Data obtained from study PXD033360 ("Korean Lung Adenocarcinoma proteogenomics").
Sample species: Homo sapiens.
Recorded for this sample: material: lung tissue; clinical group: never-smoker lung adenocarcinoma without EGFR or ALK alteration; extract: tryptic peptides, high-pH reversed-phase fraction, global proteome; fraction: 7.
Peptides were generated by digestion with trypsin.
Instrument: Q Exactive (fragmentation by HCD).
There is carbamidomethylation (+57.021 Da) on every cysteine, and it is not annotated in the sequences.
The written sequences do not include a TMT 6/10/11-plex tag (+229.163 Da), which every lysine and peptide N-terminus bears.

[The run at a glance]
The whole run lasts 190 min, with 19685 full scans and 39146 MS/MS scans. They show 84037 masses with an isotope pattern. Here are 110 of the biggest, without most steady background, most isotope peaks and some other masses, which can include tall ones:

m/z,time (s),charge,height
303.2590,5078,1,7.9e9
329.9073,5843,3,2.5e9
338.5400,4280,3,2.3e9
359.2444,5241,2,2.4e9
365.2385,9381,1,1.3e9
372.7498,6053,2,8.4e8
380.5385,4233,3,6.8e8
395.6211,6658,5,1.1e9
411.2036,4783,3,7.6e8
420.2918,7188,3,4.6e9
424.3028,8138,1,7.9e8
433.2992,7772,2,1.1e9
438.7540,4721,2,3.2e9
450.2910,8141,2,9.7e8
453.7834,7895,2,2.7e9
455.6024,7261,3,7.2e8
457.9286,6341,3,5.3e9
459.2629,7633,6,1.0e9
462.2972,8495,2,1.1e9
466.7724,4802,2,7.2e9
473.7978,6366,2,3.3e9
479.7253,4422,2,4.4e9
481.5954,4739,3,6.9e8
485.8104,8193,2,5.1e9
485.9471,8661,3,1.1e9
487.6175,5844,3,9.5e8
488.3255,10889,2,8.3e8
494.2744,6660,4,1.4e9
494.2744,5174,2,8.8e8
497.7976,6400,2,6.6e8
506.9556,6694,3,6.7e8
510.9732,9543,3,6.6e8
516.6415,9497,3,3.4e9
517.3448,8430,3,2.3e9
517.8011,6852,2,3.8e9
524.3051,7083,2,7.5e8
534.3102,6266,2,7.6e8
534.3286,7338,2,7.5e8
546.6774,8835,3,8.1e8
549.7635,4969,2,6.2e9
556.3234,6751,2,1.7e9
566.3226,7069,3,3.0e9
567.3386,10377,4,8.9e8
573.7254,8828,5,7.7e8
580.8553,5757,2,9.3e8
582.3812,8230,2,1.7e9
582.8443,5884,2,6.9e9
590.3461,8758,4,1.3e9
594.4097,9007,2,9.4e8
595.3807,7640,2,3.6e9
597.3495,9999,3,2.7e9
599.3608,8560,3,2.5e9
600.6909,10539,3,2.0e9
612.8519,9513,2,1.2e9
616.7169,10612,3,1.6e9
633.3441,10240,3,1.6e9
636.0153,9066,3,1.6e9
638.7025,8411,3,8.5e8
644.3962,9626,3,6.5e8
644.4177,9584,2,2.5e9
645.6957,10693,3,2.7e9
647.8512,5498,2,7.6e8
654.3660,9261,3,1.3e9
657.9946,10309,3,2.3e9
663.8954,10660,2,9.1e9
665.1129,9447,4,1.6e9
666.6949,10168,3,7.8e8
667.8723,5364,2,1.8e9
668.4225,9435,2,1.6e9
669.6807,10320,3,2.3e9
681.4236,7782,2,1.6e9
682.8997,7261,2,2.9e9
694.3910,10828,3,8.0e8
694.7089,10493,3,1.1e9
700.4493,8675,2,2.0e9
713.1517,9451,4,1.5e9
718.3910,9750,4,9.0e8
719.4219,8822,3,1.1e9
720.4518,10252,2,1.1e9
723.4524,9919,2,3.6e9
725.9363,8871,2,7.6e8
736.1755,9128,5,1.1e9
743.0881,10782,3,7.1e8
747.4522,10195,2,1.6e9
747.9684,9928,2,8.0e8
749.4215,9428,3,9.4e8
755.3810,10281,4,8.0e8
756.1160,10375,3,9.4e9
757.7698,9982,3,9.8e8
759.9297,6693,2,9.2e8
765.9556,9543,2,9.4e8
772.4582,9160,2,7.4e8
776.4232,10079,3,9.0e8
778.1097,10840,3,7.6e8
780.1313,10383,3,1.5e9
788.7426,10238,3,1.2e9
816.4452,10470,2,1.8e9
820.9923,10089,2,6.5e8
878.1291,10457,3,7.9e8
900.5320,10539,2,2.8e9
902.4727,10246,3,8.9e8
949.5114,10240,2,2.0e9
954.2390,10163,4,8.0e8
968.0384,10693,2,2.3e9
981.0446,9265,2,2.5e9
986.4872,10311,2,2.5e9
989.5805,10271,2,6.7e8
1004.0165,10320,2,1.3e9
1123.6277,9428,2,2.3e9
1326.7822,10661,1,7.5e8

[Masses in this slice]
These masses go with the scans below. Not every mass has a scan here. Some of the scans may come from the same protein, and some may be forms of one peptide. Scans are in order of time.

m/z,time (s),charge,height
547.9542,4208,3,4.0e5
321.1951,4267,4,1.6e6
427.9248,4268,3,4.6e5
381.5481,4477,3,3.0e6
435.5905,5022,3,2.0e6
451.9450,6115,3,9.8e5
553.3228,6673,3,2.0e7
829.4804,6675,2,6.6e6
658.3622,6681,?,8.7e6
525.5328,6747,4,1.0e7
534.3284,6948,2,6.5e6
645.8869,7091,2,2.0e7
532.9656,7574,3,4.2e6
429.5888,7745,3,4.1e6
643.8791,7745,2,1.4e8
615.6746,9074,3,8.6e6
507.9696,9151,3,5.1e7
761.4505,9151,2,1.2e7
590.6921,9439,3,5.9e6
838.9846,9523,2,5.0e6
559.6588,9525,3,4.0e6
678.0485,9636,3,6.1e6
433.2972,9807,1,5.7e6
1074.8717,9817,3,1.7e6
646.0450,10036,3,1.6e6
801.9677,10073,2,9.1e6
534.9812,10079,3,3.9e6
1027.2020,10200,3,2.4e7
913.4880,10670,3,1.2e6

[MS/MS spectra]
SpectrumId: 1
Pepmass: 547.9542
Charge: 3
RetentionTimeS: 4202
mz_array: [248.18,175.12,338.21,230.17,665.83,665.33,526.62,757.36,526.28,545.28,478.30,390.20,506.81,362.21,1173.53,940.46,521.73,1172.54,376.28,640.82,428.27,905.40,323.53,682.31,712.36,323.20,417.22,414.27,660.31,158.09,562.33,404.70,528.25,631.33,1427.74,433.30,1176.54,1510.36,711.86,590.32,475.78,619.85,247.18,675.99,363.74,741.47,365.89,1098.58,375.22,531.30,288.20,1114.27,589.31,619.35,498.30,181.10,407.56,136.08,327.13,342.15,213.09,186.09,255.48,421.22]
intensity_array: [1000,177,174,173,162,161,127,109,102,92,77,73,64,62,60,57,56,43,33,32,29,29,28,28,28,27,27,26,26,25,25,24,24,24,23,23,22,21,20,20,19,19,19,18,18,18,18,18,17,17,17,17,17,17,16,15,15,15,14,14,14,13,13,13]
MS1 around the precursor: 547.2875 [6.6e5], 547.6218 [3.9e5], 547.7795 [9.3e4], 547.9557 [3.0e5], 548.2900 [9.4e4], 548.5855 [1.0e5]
Hits: unknown

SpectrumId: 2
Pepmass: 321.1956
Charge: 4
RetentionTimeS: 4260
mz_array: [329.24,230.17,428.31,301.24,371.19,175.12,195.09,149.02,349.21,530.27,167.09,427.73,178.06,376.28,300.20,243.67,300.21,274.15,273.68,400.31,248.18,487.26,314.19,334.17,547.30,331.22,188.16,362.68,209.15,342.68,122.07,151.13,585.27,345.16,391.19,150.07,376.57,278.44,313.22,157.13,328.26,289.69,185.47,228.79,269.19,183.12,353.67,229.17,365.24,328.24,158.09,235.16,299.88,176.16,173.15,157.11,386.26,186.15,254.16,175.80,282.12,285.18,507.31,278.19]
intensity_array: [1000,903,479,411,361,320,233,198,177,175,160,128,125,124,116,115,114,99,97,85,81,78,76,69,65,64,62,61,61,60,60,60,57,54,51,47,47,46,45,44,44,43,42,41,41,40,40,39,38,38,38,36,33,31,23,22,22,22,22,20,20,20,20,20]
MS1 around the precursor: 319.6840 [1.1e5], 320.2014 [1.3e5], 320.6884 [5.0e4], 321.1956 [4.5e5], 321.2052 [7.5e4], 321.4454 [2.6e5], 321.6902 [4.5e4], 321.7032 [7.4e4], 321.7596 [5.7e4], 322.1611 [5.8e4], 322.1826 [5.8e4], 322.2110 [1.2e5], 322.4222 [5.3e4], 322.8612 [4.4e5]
Hits:
1. VVLGHSERR (99%)
Source protein: Triosephosphate isomerase (TPI1, P60174)
Ions assigned: [(329.24, "b1"), (230.17, "whole tag"), (428.31, "b2"), (301.24, "a1"), (371.19, "y6++"), (175.12, "y1"), (195.09, "internal GH"), (530.27, "y4-NH3"), (167.09, "internal GH-CO"), (427.73, "y7++"), (274.15, "y4++"), (400.31, "a2"), (314.19, "y2-NH3"), (334.17, "y5-NH3++"), (547.30, "y4"), (331.22, "y2"), (362.68, "y6-NH3++"), (342.68, "y5++"), (228.79, "y5+++"), (158.09, "y1-NH3"), (157.11, "y1-H2O"), (282.12, "internal GHS")]

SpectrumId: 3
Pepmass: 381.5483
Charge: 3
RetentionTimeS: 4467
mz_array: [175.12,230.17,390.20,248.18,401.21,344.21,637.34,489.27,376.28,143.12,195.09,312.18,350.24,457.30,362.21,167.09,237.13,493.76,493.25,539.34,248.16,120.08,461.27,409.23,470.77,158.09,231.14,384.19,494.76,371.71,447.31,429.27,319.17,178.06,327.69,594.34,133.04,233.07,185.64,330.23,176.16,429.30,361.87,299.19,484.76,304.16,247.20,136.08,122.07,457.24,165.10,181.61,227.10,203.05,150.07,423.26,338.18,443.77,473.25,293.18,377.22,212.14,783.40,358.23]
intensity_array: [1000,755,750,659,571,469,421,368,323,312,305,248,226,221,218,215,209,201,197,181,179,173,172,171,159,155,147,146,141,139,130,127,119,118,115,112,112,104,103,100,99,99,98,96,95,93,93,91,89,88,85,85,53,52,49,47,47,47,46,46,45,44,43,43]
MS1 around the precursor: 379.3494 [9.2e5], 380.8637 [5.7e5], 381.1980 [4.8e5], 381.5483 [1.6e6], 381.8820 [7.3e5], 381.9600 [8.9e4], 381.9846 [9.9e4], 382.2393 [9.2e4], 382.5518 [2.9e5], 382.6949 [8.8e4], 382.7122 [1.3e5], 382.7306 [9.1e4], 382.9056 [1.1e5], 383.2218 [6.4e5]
Hits:
1. CVPRPER (75%)
Source protein: Transmembrane and coiled-coil domain-containing protein 3 (TMCO3, Q6UWJ1), if the peptide is right
Ions assigned: [(175.12, "y1"), (230.17, "whole tag"), (390.20, "b1"), (401.21, "y3"), (637.34, "y5-NH3"), (489.27, "b2"), (362.21, "a1"), (461.27, "a2"), (158.09, "y1-NH3"), (384.19, "y3-NH3"), (371.71, "b4++"), (319.17, "y5-NH3++"), (327.69, "y5++"), (133.04, "Imm-C(cam)"), (484.76, "b6++"), (304.16, "y2"), (377.22, "y6++")]

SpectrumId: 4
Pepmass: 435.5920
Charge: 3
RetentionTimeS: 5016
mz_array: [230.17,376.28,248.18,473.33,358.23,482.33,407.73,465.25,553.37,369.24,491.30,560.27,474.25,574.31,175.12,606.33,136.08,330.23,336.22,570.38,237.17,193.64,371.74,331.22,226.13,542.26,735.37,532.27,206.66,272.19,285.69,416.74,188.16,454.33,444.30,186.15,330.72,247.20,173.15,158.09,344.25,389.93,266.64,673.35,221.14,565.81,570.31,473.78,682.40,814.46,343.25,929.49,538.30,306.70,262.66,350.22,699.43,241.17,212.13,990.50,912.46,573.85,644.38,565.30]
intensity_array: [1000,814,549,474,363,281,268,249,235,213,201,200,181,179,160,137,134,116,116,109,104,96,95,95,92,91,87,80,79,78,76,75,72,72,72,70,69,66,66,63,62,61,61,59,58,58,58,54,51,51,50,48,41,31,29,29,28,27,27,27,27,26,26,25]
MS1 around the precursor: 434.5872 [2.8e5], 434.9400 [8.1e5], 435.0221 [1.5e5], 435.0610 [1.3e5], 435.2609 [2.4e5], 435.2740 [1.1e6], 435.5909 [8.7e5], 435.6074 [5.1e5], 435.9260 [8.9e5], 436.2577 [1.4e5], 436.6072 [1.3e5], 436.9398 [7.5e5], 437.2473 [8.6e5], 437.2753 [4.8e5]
Hits:
1. RLAEDDK (99%)
Source protein: Ubiquitin carboxyl-terminal hydrolase 9X (USP9X, Q93008) (or a close relative)
Ions assigned: [(230.17, "whole tag"), (376.28, "y1"), (482.33, "b2-NH3"), (407.73, "b5++"), (465.25, "b6++"), (553.37, "b3-NH3"), (491.30, "y2"), (606.33, "y3"), (193.64, "b1++"), (735.37, "y4"), (682.40, "b4-NH3"), (814.46, "b5"), (929.49, "b6"), (350.22, "b4++"), (699.43, "b4"), (912.46, "b6-NH3")]

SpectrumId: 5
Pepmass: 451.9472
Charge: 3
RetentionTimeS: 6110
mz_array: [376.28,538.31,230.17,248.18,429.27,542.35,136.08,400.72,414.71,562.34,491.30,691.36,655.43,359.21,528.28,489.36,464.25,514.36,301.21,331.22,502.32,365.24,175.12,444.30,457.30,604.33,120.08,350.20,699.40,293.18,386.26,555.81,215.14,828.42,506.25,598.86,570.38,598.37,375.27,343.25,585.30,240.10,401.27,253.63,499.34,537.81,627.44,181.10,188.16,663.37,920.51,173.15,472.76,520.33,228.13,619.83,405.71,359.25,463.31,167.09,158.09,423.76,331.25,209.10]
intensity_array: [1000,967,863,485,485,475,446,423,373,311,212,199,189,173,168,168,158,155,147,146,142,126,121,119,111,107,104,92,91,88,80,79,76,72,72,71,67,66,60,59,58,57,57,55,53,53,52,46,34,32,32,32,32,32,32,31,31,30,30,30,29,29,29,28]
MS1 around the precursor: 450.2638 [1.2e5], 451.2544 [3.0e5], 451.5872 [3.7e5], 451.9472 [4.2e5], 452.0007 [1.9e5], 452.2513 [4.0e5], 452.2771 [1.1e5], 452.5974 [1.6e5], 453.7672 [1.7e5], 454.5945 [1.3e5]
Hits:
1. AQLIHADK (99%)
Source protein: Heterochromatin protein 1-binding protein 3 (HP1BP3, Q5SSJ5)
Ions assigned: [(376.28, "y1"), (230.17, "whole tag"), (429.27, "b2"), (542.35, "b3"), (562.34, "y3"), (491.30, "y2"), (655.43, "b4"), (514.36, "a3"), (301.21, "b1"), (350.20, "y4++"), (699.40, "y4"), (401.27, "a2"), (627.44, "a4"), (359.25, "y1-NH3"), (423.76, "b6-NH3++")]

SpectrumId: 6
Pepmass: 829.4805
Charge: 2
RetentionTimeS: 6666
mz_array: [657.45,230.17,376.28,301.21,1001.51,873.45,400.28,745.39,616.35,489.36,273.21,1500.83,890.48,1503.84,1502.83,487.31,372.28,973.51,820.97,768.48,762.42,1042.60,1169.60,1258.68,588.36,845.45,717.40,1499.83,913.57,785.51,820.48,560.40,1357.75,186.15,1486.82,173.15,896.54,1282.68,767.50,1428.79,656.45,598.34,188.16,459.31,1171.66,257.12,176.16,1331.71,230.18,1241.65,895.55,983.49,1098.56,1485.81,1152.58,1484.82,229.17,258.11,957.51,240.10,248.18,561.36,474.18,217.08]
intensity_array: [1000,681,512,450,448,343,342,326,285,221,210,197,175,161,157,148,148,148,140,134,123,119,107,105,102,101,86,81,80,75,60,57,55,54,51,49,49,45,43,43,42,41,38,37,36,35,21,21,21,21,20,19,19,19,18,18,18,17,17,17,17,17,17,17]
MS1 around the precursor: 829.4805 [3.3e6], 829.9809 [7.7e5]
Hits:
1. AVSEEQQPALK (99%)
Source protein: ATP-binding cassette sub-family F member 1 (ABCF1, Q8NE71)
Ions assigned: [(657.45, "y4"), (230.17, "whole tag"), (376.28, "y1"), (301.21, "b1"), (1001.51, "b7"), (873.45, "b6"), (400.28, "b2"), (745.39, "b5"), (616.35, "b4"), (489.36, "y2"), (273.21, "a1"), (487.31, "b3"), (372.28, "a2"), (973.51, "a7"), (820.97, "prec-NH3++"), (768.48, "y5-NH3"), (1042.60, "y7"), (1169.60, "b9"), (1258.68, "y9"), (588.36, "a4"), (845.45, "a6"), (717.40, "a5"), (913.57, "y6"), (785.51, "y5"), (820.48, "prec-H2O++"), (560.40, "y3"), (1357.75, "y10"), (896.54, "y6-NH3"), (1282.68, "b10"), (598.34, "b4-H2O"), (459.31, "a3"), (257.12, "internal QQ"), (1241.65, "y9-NH3"), (983.49, "b7-H2O"), (1098.56, "b8"), (1152.58, "b9-NH3"), (258.11, "internal EQ"), (240.10, "internal EQ-H2O"), (474.18, "internal SEEQ"), (217.08, "internal SE")]

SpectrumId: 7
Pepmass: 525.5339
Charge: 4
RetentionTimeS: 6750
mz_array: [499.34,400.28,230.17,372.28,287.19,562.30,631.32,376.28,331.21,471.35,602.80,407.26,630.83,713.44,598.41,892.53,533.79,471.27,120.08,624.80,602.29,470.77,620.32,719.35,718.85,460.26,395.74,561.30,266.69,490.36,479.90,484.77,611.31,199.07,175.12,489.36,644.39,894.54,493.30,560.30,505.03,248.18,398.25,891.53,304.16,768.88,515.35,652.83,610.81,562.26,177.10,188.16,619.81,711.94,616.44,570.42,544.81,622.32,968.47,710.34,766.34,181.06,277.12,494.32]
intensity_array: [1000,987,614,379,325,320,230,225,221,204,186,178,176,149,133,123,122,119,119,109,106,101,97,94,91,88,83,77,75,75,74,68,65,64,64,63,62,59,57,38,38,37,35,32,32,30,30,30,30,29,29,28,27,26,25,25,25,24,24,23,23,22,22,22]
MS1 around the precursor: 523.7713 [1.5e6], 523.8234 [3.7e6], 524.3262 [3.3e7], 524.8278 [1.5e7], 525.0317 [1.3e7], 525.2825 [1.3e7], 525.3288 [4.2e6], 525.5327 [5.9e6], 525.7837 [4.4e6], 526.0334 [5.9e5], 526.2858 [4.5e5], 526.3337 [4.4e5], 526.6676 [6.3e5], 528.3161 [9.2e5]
Hits:
1. GLVVDM[+15.9949]DGFEEERK selected as M+1 (90%)
Source protein: Alanine--tRNA ligase, cytoplasmic (AARS1, P49588)
Ions assigned: [(499.34, "b3"), (400.28, "b2"), (230.17, "whole tag"), (372.28, "a2"), (287.19, "b1"), (562.30, "y7++"), (376.28, "y1"), (331.21, "y3++"), (471.35, "a3"), (713.44, "b5"), (598.41, "b4"), (533.79, "y6++"), (120.08, "Imm-F"), (620.32, "y8++ isotope"), (460.26, "y5++"), (395.74, "y4++"), (266.69, "y2++"), (611.31, "y8-H2O++ isotope"), (644.39, "y3-NH3"), (515.35, "y2-NH3"), (610.81, "y8-H2O++"), (619.81, "y8++"), (570.42, "a4"), (277.12, "internal FE")]

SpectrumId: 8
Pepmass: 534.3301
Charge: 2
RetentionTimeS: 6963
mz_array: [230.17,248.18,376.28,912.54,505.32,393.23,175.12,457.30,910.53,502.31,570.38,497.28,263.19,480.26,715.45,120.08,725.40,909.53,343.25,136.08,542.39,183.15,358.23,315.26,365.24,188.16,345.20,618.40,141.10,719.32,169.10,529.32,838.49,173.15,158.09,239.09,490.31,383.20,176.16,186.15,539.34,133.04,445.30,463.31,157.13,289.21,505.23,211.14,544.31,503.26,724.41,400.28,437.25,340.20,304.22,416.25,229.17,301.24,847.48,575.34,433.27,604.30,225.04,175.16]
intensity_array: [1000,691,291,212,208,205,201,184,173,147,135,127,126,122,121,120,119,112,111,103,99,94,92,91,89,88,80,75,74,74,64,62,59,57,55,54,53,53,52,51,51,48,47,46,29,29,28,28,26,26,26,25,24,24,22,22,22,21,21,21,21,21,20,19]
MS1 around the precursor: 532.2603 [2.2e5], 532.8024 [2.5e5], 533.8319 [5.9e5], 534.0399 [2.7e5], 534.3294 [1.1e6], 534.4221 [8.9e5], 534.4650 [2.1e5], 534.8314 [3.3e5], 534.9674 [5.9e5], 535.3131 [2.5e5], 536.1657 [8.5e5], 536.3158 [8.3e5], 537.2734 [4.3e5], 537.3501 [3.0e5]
Hits: no peptide assigned

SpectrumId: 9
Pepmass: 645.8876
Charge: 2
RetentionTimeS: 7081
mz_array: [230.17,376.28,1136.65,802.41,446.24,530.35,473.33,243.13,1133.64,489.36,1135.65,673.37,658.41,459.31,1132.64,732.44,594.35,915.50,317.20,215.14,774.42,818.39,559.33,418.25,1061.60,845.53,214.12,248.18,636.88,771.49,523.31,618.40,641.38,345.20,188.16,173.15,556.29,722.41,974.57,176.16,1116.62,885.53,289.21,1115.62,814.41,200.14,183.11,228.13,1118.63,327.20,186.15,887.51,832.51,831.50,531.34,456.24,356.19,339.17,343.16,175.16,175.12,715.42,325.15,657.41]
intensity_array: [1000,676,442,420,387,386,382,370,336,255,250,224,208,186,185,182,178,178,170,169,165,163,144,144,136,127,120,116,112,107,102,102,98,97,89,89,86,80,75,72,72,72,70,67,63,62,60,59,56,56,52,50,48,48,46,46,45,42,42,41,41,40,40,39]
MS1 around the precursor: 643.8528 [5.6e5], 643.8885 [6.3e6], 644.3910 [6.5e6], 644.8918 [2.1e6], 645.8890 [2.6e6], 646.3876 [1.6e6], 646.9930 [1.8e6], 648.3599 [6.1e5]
Hits:
1. SELNEIK (99%)
Source protein: Peptidyl-prolyl cis-trans isomerase G (PPIG, Q13427)
Ions assigned: [(230.17, "whole tag"), (376.28, "y1"), (802.41, "b5"), (446.24, "b2"), (489.36, "y2"), (673.37, "b4"), (732.44, "y4"), (915.50, "b6"), (317.20, "b1"), (774.42, "a5"), (559.33, "b3"), (418.25, "a2"), (845.53, "y5"), (636.88, "prec-H2O++"), (618.40, "y3"), (974.57, "y6"), (289.21, "a1"), (887.51, "a6"), (531.34, "a3"), (715.42, "y4-NH3")]

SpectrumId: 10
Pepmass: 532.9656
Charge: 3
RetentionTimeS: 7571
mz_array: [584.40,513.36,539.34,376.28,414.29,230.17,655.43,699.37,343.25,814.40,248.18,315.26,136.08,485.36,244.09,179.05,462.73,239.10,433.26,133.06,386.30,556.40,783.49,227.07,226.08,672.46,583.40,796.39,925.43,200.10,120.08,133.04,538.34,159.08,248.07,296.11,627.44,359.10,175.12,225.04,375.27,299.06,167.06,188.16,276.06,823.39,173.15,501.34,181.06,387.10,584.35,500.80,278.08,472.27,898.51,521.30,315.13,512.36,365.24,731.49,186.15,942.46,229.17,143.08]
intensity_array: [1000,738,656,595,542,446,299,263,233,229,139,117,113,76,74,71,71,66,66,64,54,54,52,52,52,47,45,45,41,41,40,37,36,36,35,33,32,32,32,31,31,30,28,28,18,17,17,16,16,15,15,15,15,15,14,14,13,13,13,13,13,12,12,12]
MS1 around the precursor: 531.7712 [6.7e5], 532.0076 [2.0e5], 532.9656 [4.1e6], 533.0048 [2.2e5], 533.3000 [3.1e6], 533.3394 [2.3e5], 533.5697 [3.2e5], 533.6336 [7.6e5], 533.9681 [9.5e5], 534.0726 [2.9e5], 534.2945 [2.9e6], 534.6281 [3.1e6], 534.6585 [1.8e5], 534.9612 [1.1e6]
Hits:
1. IAVAAQN[+0.9840]CYK (99%)
Source protein: Triosephosphate isomerase (TPI1, P60174)
Ions assigned: [(584.40, "b4"), (513.36, "b3"), (539.34, "y2"), (376.28, "y1"), (414.29, "b2"), (230.17, "whole tag"), (655.43, "b5"), (699.37, "y3"), (343.25, "b1"), (814.40, "y4"), (315.26, "a1"), (136.08, "Imm-Y"), (485.36, "a3"), (244.09, "internal QN[+0.9840]"), (386.30, "a2"), (556.40, "a4"), (783.49, "b6"), (796.39, "y4-H2O"), (925.43, "y5-NH3"), (200.10, "internal AQ"), (133.04, "Imm-C(cam)"), (248.07, "internal N[+0.9840]C-CO"), (627.44, "a5"), (276.06, "internal N[+0.9840]C"), (898.51, "b7"), (315.13, "internal AQN[+0.9840]"), (942.46, "y5"), (143.08, "internal AA")]

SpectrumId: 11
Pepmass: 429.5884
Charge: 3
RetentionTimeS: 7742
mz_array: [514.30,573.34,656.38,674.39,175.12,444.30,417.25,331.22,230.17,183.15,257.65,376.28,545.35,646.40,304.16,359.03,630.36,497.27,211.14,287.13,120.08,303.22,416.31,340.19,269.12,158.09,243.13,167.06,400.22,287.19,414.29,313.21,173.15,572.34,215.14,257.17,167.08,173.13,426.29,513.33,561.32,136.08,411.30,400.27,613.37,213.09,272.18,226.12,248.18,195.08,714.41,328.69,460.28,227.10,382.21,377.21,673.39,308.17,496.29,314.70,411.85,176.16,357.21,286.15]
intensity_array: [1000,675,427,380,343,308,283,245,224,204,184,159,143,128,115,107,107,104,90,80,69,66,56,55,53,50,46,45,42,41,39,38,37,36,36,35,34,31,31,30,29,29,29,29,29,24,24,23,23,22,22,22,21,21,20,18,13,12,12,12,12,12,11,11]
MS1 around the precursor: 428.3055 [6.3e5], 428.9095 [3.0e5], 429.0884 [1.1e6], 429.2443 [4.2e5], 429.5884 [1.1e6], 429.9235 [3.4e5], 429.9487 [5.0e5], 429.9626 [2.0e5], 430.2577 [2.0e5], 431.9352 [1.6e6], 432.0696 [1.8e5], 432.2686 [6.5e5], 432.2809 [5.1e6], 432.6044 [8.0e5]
Hits:
1. TLETVPLER (99%)
Source protein: Heterogeneous nuclear ribonucleoproteins A2/B1 (HNRNPA2B1, P22626)
Ions assigned: [(514.30, "y4"), (573.34, "b3"), (656.38, "b4-H2O"), (674.39, "b4"), (175.12, "y1"), (444.30, "b2"), (417.25, "y3"), (331.22, "b1"), (230.17, "whole tag"), (183.15, "internal PL-CO"), (257.65, "y4++"), (545.35, "a3"), (646.40, "a4"), (304.16, "y2"), (497.27, "y4-NH3"), (211.14, "internal PL"), (287.13, "y2-NH3"), (303.22, "a1"), (416.31, "a2"), (340.19, "internal PLE"), (158.09, "y1-NH3"), (243.13, "internal LE"), (400.22, "y3-NH3"), (215.14, "internal LE-CO"), (426.29, "b2-H2O"), (613.37, "y5"), (714.41, "y6"), (496.29, "y4-H2O"), (286.15, "y2-H2O")]

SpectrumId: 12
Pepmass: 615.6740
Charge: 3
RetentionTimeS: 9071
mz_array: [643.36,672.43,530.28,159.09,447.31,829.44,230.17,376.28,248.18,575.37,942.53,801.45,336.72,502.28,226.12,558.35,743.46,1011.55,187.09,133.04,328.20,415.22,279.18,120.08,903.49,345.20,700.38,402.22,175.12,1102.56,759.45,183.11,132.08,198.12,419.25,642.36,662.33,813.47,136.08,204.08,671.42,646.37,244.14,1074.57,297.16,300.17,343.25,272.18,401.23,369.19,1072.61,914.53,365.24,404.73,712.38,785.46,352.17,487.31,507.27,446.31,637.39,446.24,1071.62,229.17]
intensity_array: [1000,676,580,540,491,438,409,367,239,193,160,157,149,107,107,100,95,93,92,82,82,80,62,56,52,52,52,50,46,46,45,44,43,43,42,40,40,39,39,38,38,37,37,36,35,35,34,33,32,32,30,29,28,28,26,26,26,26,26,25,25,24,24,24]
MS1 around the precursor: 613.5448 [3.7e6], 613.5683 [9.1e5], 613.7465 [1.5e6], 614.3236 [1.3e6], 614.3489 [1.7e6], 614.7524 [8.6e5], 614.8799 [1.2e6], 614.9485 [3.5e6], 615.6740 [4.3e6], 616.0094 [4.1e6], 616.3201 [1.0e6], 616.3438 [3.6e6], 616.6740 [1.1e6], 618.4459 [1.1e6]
Hits:
1. DGQLWLCAPQAK (99%)
Source protein: Ubiquitin carboxyl-terminal hydrolase 9X (USP9X, Q93008) (or a close relative)
Ions assigned: [(643.36, "b4"), (672.43, "y4"), (530.28, "b3"), (159.09, "Imm-W"), (447.31, "y2"), (829.44, "b5"), (230.17, "whole tag"), (376.28, "y1"), (575.37, "y3"), (942.53, "b6"), (801.45, "a5"), (336.72, "y4++"), (502.28, "a3"), (226.12, "internal PQ"), (558.35, "y3-NH3"), (743.46, "y5"), (133.04, "Imm-C(cam)"), (328.20, "y4-NH3++"), (903.49, "y6"), (345.20, "b1"), (402.22, "b2"), (1102.56, "b7"), (198.12, "internal PQ-CO"), (297.16, "internal APQ"), (300.17, "internal LW"), (272.18, "internal LW-CO"), (914.53, "a6")]

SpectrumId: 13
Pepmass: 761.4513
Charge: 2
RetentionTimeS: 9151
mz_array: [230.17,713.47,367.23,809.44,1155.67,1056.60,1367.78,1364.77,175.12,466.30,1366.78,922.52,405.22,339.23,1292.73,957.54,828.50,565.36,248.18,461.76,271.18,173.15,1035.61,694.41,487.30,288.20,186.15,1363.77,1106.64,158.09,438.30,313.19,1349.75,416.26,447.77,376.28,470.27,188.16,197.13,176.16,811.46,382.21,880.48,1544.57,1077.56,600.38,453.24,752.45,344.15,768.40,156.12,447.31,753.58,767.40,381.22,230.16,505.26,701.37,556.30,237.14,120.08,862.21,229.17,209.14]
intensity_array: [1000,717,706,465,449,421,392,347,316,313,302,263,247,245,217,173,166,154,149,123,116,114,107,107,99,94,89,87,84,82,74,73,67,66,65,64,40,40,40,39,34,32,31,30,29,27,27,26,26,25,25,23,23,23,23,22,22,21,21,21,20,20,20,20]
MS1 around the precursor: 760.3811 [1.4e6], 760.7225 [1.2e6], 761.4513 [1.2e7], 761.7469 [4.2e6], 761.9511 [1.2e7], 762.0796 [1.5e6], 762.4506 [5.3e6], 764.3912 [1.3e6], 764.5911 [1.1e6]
Hits:
1. HVVEDLIAQIR (99%)
Source protein: Neprilysin (MME, P08473)
Ions assigned: [(230.17, "whole tag"), (713.47, "y6"), (367.23, "b1"), (809.44, "b5"), (1155.67, "y10"), (1056.60, "y9"), (175.12, "y1"), (466.30, "b2"), (922.52, "b6"), (405.22, "b5++"), (339.23, "a1"), (957.54, "y8"), (828.50, "y7"), (565.36, "b3"), (461.76, "b6++"), (271.18, "y2-NH3"), (1035.61, "b7"), (694.41, "b4"), (487.30, "y4"), (288.20, "y2"), (1106.64, "b8"), (158.09, "y1-NH3"), (438.30, "a2"), (313.19, "internal IAQ"), (416.26, "y3"), (470.27, "y4-NH3"), (811.46, "y7-NH3"), (600.38, "y5"), (752.45, "prec-H2O++"), (344.15, "internal VED")]

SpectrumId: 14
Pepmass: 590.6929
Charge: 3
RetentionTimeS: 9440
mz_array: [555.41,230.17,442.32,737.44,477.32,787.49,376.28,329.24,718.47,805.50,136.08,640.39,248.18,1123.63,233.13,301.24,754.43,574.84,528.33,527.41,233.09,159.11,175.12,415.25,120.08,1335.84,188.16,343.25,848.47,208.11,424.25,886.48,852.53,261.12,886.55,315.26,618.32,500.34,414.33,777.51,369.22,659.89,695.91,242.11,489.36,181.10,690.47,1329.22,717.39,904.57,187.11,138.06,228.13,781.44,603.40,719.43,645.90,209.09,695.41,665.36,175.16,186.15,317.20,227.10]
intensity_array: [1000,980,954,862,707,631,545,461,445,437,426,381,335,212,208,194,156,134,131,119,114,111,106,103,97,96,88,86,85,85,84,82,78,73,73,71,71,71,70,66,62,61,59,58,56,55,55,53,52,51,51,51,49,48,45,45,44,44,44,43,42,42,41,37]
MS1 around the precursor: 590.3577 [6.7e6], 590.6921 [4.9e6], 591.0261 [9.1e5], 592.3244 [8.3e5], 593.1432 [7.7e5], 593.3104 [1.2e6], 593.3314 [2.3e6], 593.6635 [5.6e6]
Hits:
1. VLIYSVQPYTK selected as M+1 (99%)
Source protein: Signal transducer and activator of transcription 2 (STAT2, P52630)
Ions assigned: [(555.41, "b3"), (230.17, "whole tag"), (442.32, "b2"), (737.44, "y4"), (477.32, "y2"), (787.49, "b5-H2O"), (376.28, "y1"), (329.24, "b1"), (718.47, "b4"), (805.50, "b5"), (136.08, "Imm-Y"), (640.39, "y3"), (233.13, "internal PY-CO"), (301.24, "a1"), (527.41, "a3"), (159.11, "internal SV-CO"), (848.47, "y5-NH3"), (424.25, "y5-H2O++"), (261.12, "internal PY"), (414.33, "a2"), (777.51, "a5"), (369.22, "y4++"), (690.47, "a4"), (904.57, "b6"), (187.11, "internal SV"), (228.13, "internal VQ"), (719.43, "y4-H2O")]

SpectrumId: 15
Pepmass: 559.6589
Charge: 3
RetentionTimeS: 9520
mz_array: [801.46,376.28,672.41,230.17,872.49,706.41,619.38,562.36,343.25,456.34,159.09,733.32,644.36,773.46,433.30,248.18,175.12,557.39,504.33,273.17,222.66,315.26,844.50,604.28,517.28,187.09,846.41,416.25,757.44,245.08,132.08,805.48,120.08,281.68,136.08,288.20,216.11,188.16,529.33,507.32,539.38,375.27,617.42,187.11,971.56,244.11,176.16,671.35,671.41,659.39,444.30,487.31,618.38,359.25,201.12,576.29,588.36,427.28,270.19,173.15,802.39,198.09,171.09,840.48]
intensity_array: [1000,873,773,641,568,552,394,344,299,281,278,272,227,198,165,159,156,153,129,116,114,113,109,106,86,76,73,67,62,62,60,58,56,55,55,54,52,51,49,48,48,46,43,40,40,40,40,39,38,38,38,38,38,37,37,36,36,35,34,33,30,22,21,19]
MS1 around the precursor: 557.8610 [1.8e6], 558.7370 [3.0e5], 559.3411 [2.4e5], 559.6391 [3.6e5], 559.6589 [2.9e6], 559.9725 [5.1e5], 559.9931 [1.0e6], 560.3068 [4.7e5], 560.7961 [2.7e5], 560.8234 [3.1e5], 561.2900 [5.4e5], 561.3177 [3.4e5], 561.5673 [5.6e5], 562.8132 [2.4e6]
Hits:
1. ILTDEAVSGWK (99%)
Source protein: Ubiquitin carboxyl-terminal hydrolase 9X (USP9X, Q93008)
Ions assigned: [(801.46, "b5"), (376.28, "y1"), (672.41, "b4"), (230.17, "whole tag"), (872.49, "b6"), (706.41, "y4"), (619.38, "y3"), (562.36, "y2"), (343.25, "b1"), (456.34, "b2"), (159.09, "Imm-W"), (773.46, "a5"), (557.39, "b3"), (273.17, "y2-NH3++"), (315.26, "a1"), (844.50, "a6"), (245.08, "internal DE"), (805.48, "y5"), (281.68, "y2++"), (216.11, "internal GW-CO"), (539.38, "b3-H2O"), (187.11, "internal VS"), (971.56, "b7"), (244.11, "internal GW"), (359.25, "y1-NH3")]

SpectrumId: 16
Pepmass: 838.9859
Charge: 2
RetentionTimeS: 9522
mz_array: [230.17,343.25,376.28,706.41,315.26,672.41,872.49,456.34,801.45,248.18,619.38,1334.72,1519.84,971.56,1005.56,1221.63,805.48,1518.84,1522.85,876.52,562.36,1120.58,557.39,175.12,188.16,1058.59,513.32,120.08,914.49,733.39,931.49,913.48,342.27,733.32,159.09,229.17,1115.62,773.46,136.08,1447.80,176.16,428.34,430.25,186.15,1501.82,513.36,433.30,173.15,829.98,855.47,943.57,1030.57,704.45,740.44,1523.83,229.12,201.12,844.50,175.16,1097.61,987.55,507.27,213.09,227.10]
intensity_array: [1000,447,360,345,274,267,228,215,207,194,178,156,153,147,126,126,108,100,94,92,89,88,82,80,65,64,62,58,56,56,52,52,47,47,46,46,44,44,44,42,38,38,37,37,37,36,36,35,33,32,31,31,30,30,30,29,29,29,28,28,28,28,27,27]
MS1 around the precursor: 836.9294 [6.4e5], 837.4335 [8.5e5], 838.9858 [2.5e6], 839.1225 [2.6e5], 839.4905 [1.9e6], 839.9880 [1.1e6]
Same neutral mass as scan 15, at another charge and at about the same time. Recurring here: that scan's b5, b6, b7, y1, y2, y3, y4 and y5.
Hits:
1. ILTDEAVSGWK (99%)
Source protein: Ubiquitin carboxyl-terminal hydrolase 9X (USP9X, Q93008)
Ions assigned: [(230.17, "whole tag"), (343.25, "b1"), (376.28, "y1"), (706.41, "y4"), (315.26, "a1"), (672.41, "b4"), (872.49, "b6"), (456.34, "b2"), (801.45, "b5"), (619.38, "y3"), (1334.72, "y10"), (971.56, "b7"), (1005.56, "y7"), (1221.63, "y9"), (805.48, "y5"), (876.52, "y6"), (562.36, "y2"), (1120.58, "y8"), (557.39, "b3"), (1058.59, "b8"), (159.09, "Imm-W"), (1115.62, "b9"), (773.46, "a5"), (428.34, "a2"), (430.25, "y6-NH3++"), (829.98, "prec-H2O++"), (943.57, "a7"), (844.50, "a6"), (1097.61, "b9-H2O"), (987.55, "y7-H2O")]

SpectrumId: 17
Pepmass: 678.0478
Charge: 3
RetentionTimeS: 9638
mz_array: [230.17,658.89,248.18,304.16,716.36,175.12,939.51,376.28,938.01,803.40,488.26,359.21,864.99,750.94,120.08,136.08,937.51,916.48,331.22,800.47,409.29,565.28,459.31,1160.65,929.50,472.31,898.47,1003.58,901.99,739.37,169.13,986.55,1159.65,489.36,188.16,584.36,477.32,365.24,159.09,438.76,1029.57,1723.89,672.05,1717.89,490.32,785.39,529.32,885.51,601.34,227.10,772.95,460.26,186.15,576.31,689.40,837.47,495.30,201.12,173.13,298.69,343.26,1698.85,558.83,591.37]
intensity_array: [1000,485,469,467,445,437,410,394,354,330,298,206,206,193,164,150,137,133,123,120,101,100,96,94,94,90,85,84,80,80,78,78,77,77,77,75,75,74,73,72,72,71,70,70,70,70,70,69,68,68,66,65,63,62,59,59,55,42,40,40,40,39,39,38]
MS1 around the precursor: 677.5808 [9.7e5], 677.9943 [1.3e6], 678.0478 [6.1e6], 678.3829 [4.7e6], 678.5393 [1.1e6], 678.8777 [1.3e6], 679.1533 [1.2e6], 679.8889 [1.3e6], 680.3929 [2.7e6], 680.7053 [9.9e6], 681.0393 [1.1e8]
Hits:
1. EEIDSILNKVEER (99%)
Source protein: Spermine synthase (SMS, P52788)
Ions assigned: [(230.17, "whole tag"), (658.89, "y9++"), (304.16, "y2"), (716.36, "b4"), (175.12, "y1"), (803.40, "b5"), (488.26, "b2"), (359.21, "b1"), (864.99, "b11++"), (750.94, "b9++"), (916.48, "b6"), (331.22, "a1"), (800.47, "b10++"), (472.31, "internal NK"), (898.47, "b6-H2O"), (1003.58, "y6"), (986.55, "y6-NH3"), (1029.57, "b7"), (672.05, "prec-H2O+++"), (785.39, "b5-H2O"), (601.34, "b3"), (772.95, "y11++"), (460.26, "a2"), (837.47, "y12++"), (201.12, "internal SI"), (173.13, "internal SI-CO"), (558.83, "y7++")]

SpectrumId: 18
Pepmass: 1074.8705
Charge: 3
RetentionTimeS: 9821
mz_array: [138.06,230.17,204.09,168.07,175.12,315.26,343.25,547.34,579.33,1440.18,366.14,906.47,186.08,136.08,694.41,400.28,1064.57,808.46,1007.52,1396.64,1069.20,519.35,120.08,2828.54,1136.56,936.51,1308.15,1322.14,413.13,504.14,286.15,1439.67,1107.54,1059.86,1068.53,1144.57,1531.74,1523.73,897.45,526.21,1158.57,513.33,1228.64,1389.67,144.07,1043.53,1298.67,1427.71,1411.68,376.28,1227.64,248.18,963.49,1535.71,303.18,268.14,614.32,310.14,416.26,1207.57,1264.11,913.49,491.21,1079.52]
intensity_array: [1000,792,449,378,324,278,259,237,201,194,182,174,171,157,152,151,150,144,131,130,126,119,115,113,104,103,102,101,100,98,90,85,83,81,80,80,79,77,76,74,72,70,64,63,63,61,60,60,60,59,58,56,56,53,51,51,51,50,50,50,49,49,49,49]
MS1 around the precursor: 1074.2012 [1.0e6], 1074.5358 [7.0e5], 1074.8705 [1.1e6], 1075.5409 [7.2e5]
Hits:
1. IGFFNQQYAEQLRMEETPTEYLQR selected as M+2 (95%)
Source protein: ATP-binding cassette sub-family F member 1 (ABCF1, Q8NE71)
Ions assigned: [(230.17, "whole tag"), (175.12, "y1"), (315.26, "a1"), (343.25, "b1"), (547.34, "b3"), (579.33, "y4"), (1440.18, "y23++ isotope"), (906.47, "y7"), (136.08, "Imm-Y"), (694.41, "b4"), (400.28, "b2"), (1064.57, "b7"), (808.46, "b5"), (1007.52, "y8"), (1396.64, "y11"), (519.35, "a3"), (120.08, "Imm-F"), (1136.56, "y9"), (936.51, "b6"), (286.15, "y2-NH3"), (1439.67, "y23++"), (1107.54, "b16++"), (1068.53, "prec-NH3+++"), (1523.73, "b23++"), (897.45, "y14++"), (1228.64, "b8 isotope"), (1298.67, "b9"), (1427.71, "b10"), (1227.64, "b8"), (1535.71, "y12-NH3"), (303.18, "y2"), (416.26, "y3"), (1264.11, "y20++"), (491.21, "internal PTEY")]

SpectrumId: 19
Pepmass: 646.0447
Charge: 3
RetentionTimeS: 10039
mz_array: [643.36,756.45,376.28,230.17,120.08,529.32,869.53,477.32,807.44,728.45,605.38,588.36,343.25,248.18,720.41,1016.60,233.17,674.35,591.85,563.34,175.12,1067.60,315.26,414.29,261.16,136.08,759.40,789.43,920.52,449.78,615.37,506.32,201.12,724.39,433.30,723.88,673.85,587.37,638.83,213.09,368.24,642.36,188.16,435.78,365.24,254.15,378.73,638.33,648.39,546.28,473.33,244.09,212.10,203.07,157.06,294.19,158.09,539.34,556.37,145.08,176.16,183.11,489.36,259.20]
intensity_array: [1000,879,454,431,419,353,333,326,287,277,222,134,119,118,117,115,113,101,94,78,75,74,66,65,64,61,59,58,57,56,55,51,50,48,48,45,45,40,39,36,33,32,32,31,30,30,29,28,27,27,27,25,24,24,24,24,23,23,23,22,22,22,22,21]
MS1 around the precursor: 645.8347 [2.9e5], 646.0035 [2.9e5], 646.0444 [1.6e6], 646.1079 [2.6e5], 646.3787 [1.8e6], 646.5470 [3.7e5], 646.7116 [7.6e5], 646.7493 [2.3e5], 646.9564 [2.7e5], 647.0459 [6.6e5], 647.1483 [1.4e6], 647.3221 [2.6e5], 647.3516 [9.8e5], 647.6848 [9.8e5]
Hits:
1. IADNIIFLSDQTK (99%)
Source protein: Single-stranded DNA-binding protein, mitochondrial (SSBP1, Q04837)
Ions assigned: [(643.36, "b4"), (756.45, "b5"), (376.28, "y1"), (230.17, "whole tag"), (120.08, "Imm-F"), (529.32, "b3"), (869.53, "b6"), (477.32, "y2"), (807.44, "y5"), (728.45, "a5"), (605.38, "y3"), (588.36, "y3-NH3"), (343.25, "b1"), (720.41, "y4"), (1016.60, "b7"), (233.17, "internal IF-CO"), (1067.60, "y7"), (315.26, "a1"), (414.29, "b2"), (261.16, "internal IF"), (789.43, "y5-H2O"), (920.52, "y6"), (615.37, "a4"), (201.12, "internal LS"), (587.37, "y3-H2O"), (244.09, "internal DQ"), (203.07, "internal SD"), (294.19, "y3-H2O++"), (183.11, "internal LS-H2O")]

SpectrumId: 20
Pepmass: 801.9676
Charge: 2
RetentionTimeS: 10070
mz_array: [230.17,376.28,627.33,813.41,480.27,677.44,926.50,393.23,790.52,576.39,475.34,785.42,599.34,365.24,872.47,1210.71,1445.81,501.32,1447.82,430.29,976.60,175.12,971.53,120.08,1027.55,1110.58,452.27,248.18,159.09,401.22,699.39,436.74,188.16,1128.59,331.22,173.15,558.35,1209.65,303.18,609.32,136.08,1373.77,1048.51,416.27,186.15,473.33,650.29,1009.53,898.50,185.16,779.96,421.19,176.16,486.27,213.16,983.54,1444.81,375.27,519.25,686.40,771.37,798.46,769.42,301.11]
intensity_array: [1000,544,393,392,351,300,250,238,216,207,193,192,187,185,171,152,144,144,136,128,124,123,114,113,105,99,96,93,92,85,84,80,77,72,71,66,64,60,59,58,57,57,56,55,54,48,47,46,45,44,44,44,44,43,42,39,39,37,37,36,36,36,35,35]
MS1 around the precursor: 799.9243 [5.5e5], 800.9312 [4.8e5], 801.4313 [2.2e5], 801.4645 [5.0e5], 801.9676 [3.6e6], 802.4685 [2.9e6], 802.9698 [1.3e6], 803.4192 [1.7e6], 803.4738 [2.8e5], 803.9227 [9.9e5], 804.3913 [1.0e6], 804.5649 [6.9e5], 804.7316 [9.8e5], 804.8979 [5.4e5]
Hits:
1. YSFWLTTVK (99%)
Source protein: Collagen alpha-4(IV) chain (COL4A4, P53420)
Ions assigned: [(230.17, "whole tag"), (376.28, "y1"), (627.33, "b3"), (813.41, "b4"), (480.27, "b2"), (677.44, "y4"), (926.50, "b5"), (393.23, "b1"), (790.52, "y5"), (576.39, "y3"), (475.34, "y2"), (785.42, "a4"), (599.34, "a3"), (365.24, "a1"), (1210.71, "y8"), (976.60, "y6"), (120.08, "Imm-F"), (1027.55, "b6"), (1110.58, "b7-H2O"), (452.27, "a2"), (159.09, "Imm-W"), (401.22, "internal WLT"), (1128.59, "b7"), (1209.65, "b8-H2O"), (609.32, "b3-H2O"), (136.08, "Imm-Y"), (1009.53, "b6-H2O"), (898.50, "a5"), (421.19, "internal SFW")]

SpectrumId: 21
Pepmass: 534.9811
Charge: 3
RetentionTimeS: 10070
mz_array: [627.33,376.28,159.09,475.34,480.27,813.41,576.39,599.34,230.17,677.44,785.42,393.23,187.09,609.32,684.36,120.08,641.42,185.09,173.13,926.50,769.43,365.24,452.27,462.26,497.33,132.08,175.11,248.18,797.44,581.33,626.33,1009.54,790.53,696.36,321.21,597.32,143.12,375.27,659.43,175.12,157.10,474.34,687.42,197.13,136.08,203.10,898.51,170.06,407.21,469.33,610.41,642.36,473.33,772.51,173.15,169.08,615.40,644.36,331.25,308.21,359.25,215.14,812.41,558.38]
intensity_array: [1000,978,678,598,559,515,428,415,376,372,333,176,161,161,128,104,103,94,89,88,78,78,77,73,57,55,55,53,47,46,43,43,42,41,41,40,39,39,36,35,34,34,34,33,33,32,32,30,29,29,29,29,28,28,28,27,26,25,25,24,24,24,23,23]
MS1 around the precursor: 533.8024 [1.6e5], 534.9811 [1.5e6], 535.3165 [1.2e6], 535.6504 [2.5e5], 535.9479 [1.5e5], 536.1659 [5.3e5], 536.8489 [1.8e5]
Same neutral mass as scan 20, in a different charge state and at about the same time. Recurring here: that scan's b3, b4, b5, y1, y2, y3, y4 and y5.
Hits:
1. YSFWLTTVK (99%)
Source protein: Collagen alpha-4(IV) chain (COL4A4, P53420)
Ions assigned: [(627.33, "b3"), (376.28, "y1"), (159.09, "Imm-W"), (475.34, "y2"), (480.27, "b2"), (813.41, "b4"), (576.39, "y3"), (599.34, "a3"), (230.17, "whole tag"), (677.44, "y4"), (785.42, "a4"), (393.23, "b1"), (609.32, "b3-H2O"), (120.08, "Imm-F"), (185.09, "internal TT-H2O"), (926.50, "b5"), (365.24, "a1"), (452.27, "a2"), (462.26, "b2-H2O"), (175.11, "internal TT-CO"), (1009.54, "b6-H2O"), (790.53, "y5"), (659.43, "y4-H2O"), (197.13, "internal LT-H2O"), (136.08, "Imm-Y"), (203.10, "internal TT"), (898.51, "a5"), (772.51, "y5-H2O"), (359.25, "y1-NH3"), (215.14, "internal LT"), (558.38, "y3-H2O")]

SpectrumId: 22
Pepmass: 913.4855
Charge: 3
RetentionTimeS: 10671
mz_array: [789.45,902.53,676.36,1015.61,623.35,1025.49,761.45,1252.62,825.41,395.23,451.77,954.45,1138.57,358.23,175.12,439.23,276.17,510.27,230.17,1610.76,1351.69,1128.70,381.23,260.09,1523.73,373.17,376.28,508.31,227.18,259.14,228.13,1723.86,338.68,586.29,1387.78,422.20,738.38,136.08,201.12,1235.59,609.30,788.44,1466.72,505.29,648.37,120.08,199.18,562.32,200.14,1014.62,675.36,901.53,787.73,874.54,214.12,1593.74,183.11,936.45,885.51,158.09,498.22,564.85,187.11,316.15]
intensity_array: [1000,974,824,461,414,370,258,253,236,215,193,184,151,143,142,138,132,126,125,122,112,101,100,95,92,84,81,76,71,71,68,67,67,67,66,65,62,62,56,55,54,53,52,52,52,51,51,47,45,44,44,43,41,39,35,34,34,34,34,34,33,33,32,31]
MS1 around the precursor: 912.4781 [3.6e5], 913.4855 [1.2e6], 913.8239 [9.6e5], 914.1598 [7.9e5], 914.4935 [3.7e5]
Hits:
1. QFGNILILSGDVNLAESDLAYTR (90%)
Source protein: Spermine synthase (SMS, P52788)
Ions assigned: [(789.45, "b5"), (902.53, "b6"), (676.36, "b4"), (1015.61, "b7"), (623.35, "y5"), (1025.49, "y9"), (761.45, "a5"), (1252.62, "y11"), (825.41, "y7"), (954.45, "y8"), (1138.57, "y10"), (358.23, "b1"), (175.12, "y1"), (439.23, "y3"), (276.17, "y2"), (510.27, "y4"), (230.17, "whole tag"), (1610.76, "y15"), (1351.69, "y12"), (1128.70, "b8"), (260.09, "internal SGD"), (1523.73, "y14"), (373.17, "internal LSGD"), (227.18, "internal IL"), (259.14, "y2-NH3"), (228.13, "internal NI"), (1723.86, "y16"), (1387.78, "b11"), (422.20, "y3-NH3"), (738.38, "y6"), (136.08, "Imm-Y"), (201.12, "internal LS"), (1235.59, "y11-NH3"), (1466.72, "y13"), (505.29, "b2"), (648.37, "a4"), (120.08, "Imm-F"), (199.18, "internal IL-CO"), (562.32, "b3"), (200.14, "internal NI-CO"), (874.54, "a6"), (214.12, "internal VN"), (1593.74, "y15-NH3"), (183.11, "internal LS-H2O"), (936.45, "y8-H2O"), (885.51, "b6-NH3"), (158.09, "y1-NH3"), (316.15, "internal SDL")]

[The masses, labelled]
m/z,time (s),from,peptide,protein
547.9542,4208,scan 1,unknown,-
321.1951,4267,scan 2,VVLGHSERR,TPI1
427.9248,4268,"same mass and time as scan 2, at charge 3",VVLGHSERR,TPI1
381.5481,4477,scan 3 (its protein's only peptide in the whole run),CVPRPER (uncertain),"TMCO3, if the peptide is right (rests on one peptide)"
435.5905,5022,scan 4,RLAEDDK,USP9X (or a close relative)
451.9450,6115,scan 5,AQLIHADK,HP1BP3
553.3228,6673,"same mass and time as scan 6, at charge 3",AVSEEQQPALK,ABCF1
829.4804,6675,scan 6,AVSEEQQPALK,ABCF1
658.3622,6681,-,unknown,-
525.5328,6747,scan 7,GLVVDM[+15.9949]DGFEEERK selected as M+1,AARS1
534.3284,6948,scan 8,unknown,-
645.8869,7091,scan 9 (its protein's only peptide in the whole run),SELNEIK,PPIG (rests on one peptide)
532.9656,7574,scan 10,IAVAAQN[+0.9840]CYK,TPI1
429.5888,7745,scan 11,TLETVPLER,HNRNPA2B1
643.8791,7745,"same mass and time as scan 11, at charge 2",TLETVPLER,HNRNPA2B1
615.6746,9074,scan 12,DGQLWLCAPQAK,USP9X (or a close relative)
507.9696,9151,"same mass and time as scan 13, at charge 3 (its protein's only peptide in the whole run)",HVVEDLIAQIR,MME (rests on one peptide)
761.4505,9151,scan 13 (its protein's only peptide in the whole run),HVVEDLIAQIR,MME (rests on one peptide)
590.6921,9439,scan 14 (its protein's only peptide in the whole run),VLIYSVQPYTK selected as M+1,STAT2 (rests on one peptide)
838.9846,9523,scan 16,ILTDEAVSGWK,USP9X
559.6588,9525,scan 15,ILTDEAVSGWK,USP9X
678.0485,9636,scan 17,EEIDSILNKVEER,SMS
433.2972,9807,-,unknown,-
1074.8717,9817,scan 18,IGFFNQQYAEQLRMEETPTEYLQR selected as M+2,ABCF1
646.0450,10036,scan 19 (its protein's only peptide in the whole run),IADNIIFLSDQTK,SSBP1 (rests on one peptide)
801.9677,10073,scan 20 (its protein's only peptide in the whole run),YSFWLTTVK,COL4A4 (rests on one peptide)
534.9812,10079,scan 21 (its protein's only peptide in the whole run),YSFWLTTVK,COL4A4 (rests on one peptide)
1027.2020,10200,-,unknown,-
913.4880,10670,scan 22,QFGNILILSGDVNLAESDLAYTR,SMS

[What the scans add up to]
- Scans 2 and 10: 2 peptides of Triosephosphate isomerase (TPI1, P60174). These scans cover residues 60-69 and 92-100 of its 249 residues.
- Scans 4, 12, 15 and 16: 3 peptides of Ubiquitin carboxyl-terminal hydrolase 9X (USP9X, Q93008). These scans cover residues 131-141, 493-499 and 667-678 of its 2554 residues. 2 of the peptides could also come from a close relative.
- Scans 6 and 18: 2 peptides of ATP-binding cassette sub-family F member 1 (ABCF1, Q8NE71). These scans cover residues 164-174 and 690-713 of its 845 residues.
- Scans 17 and 22: 2 peptides of Spermine synthase (SMS, P52788). These scans cover residues 84-96 and 157-179 of its 366 residues.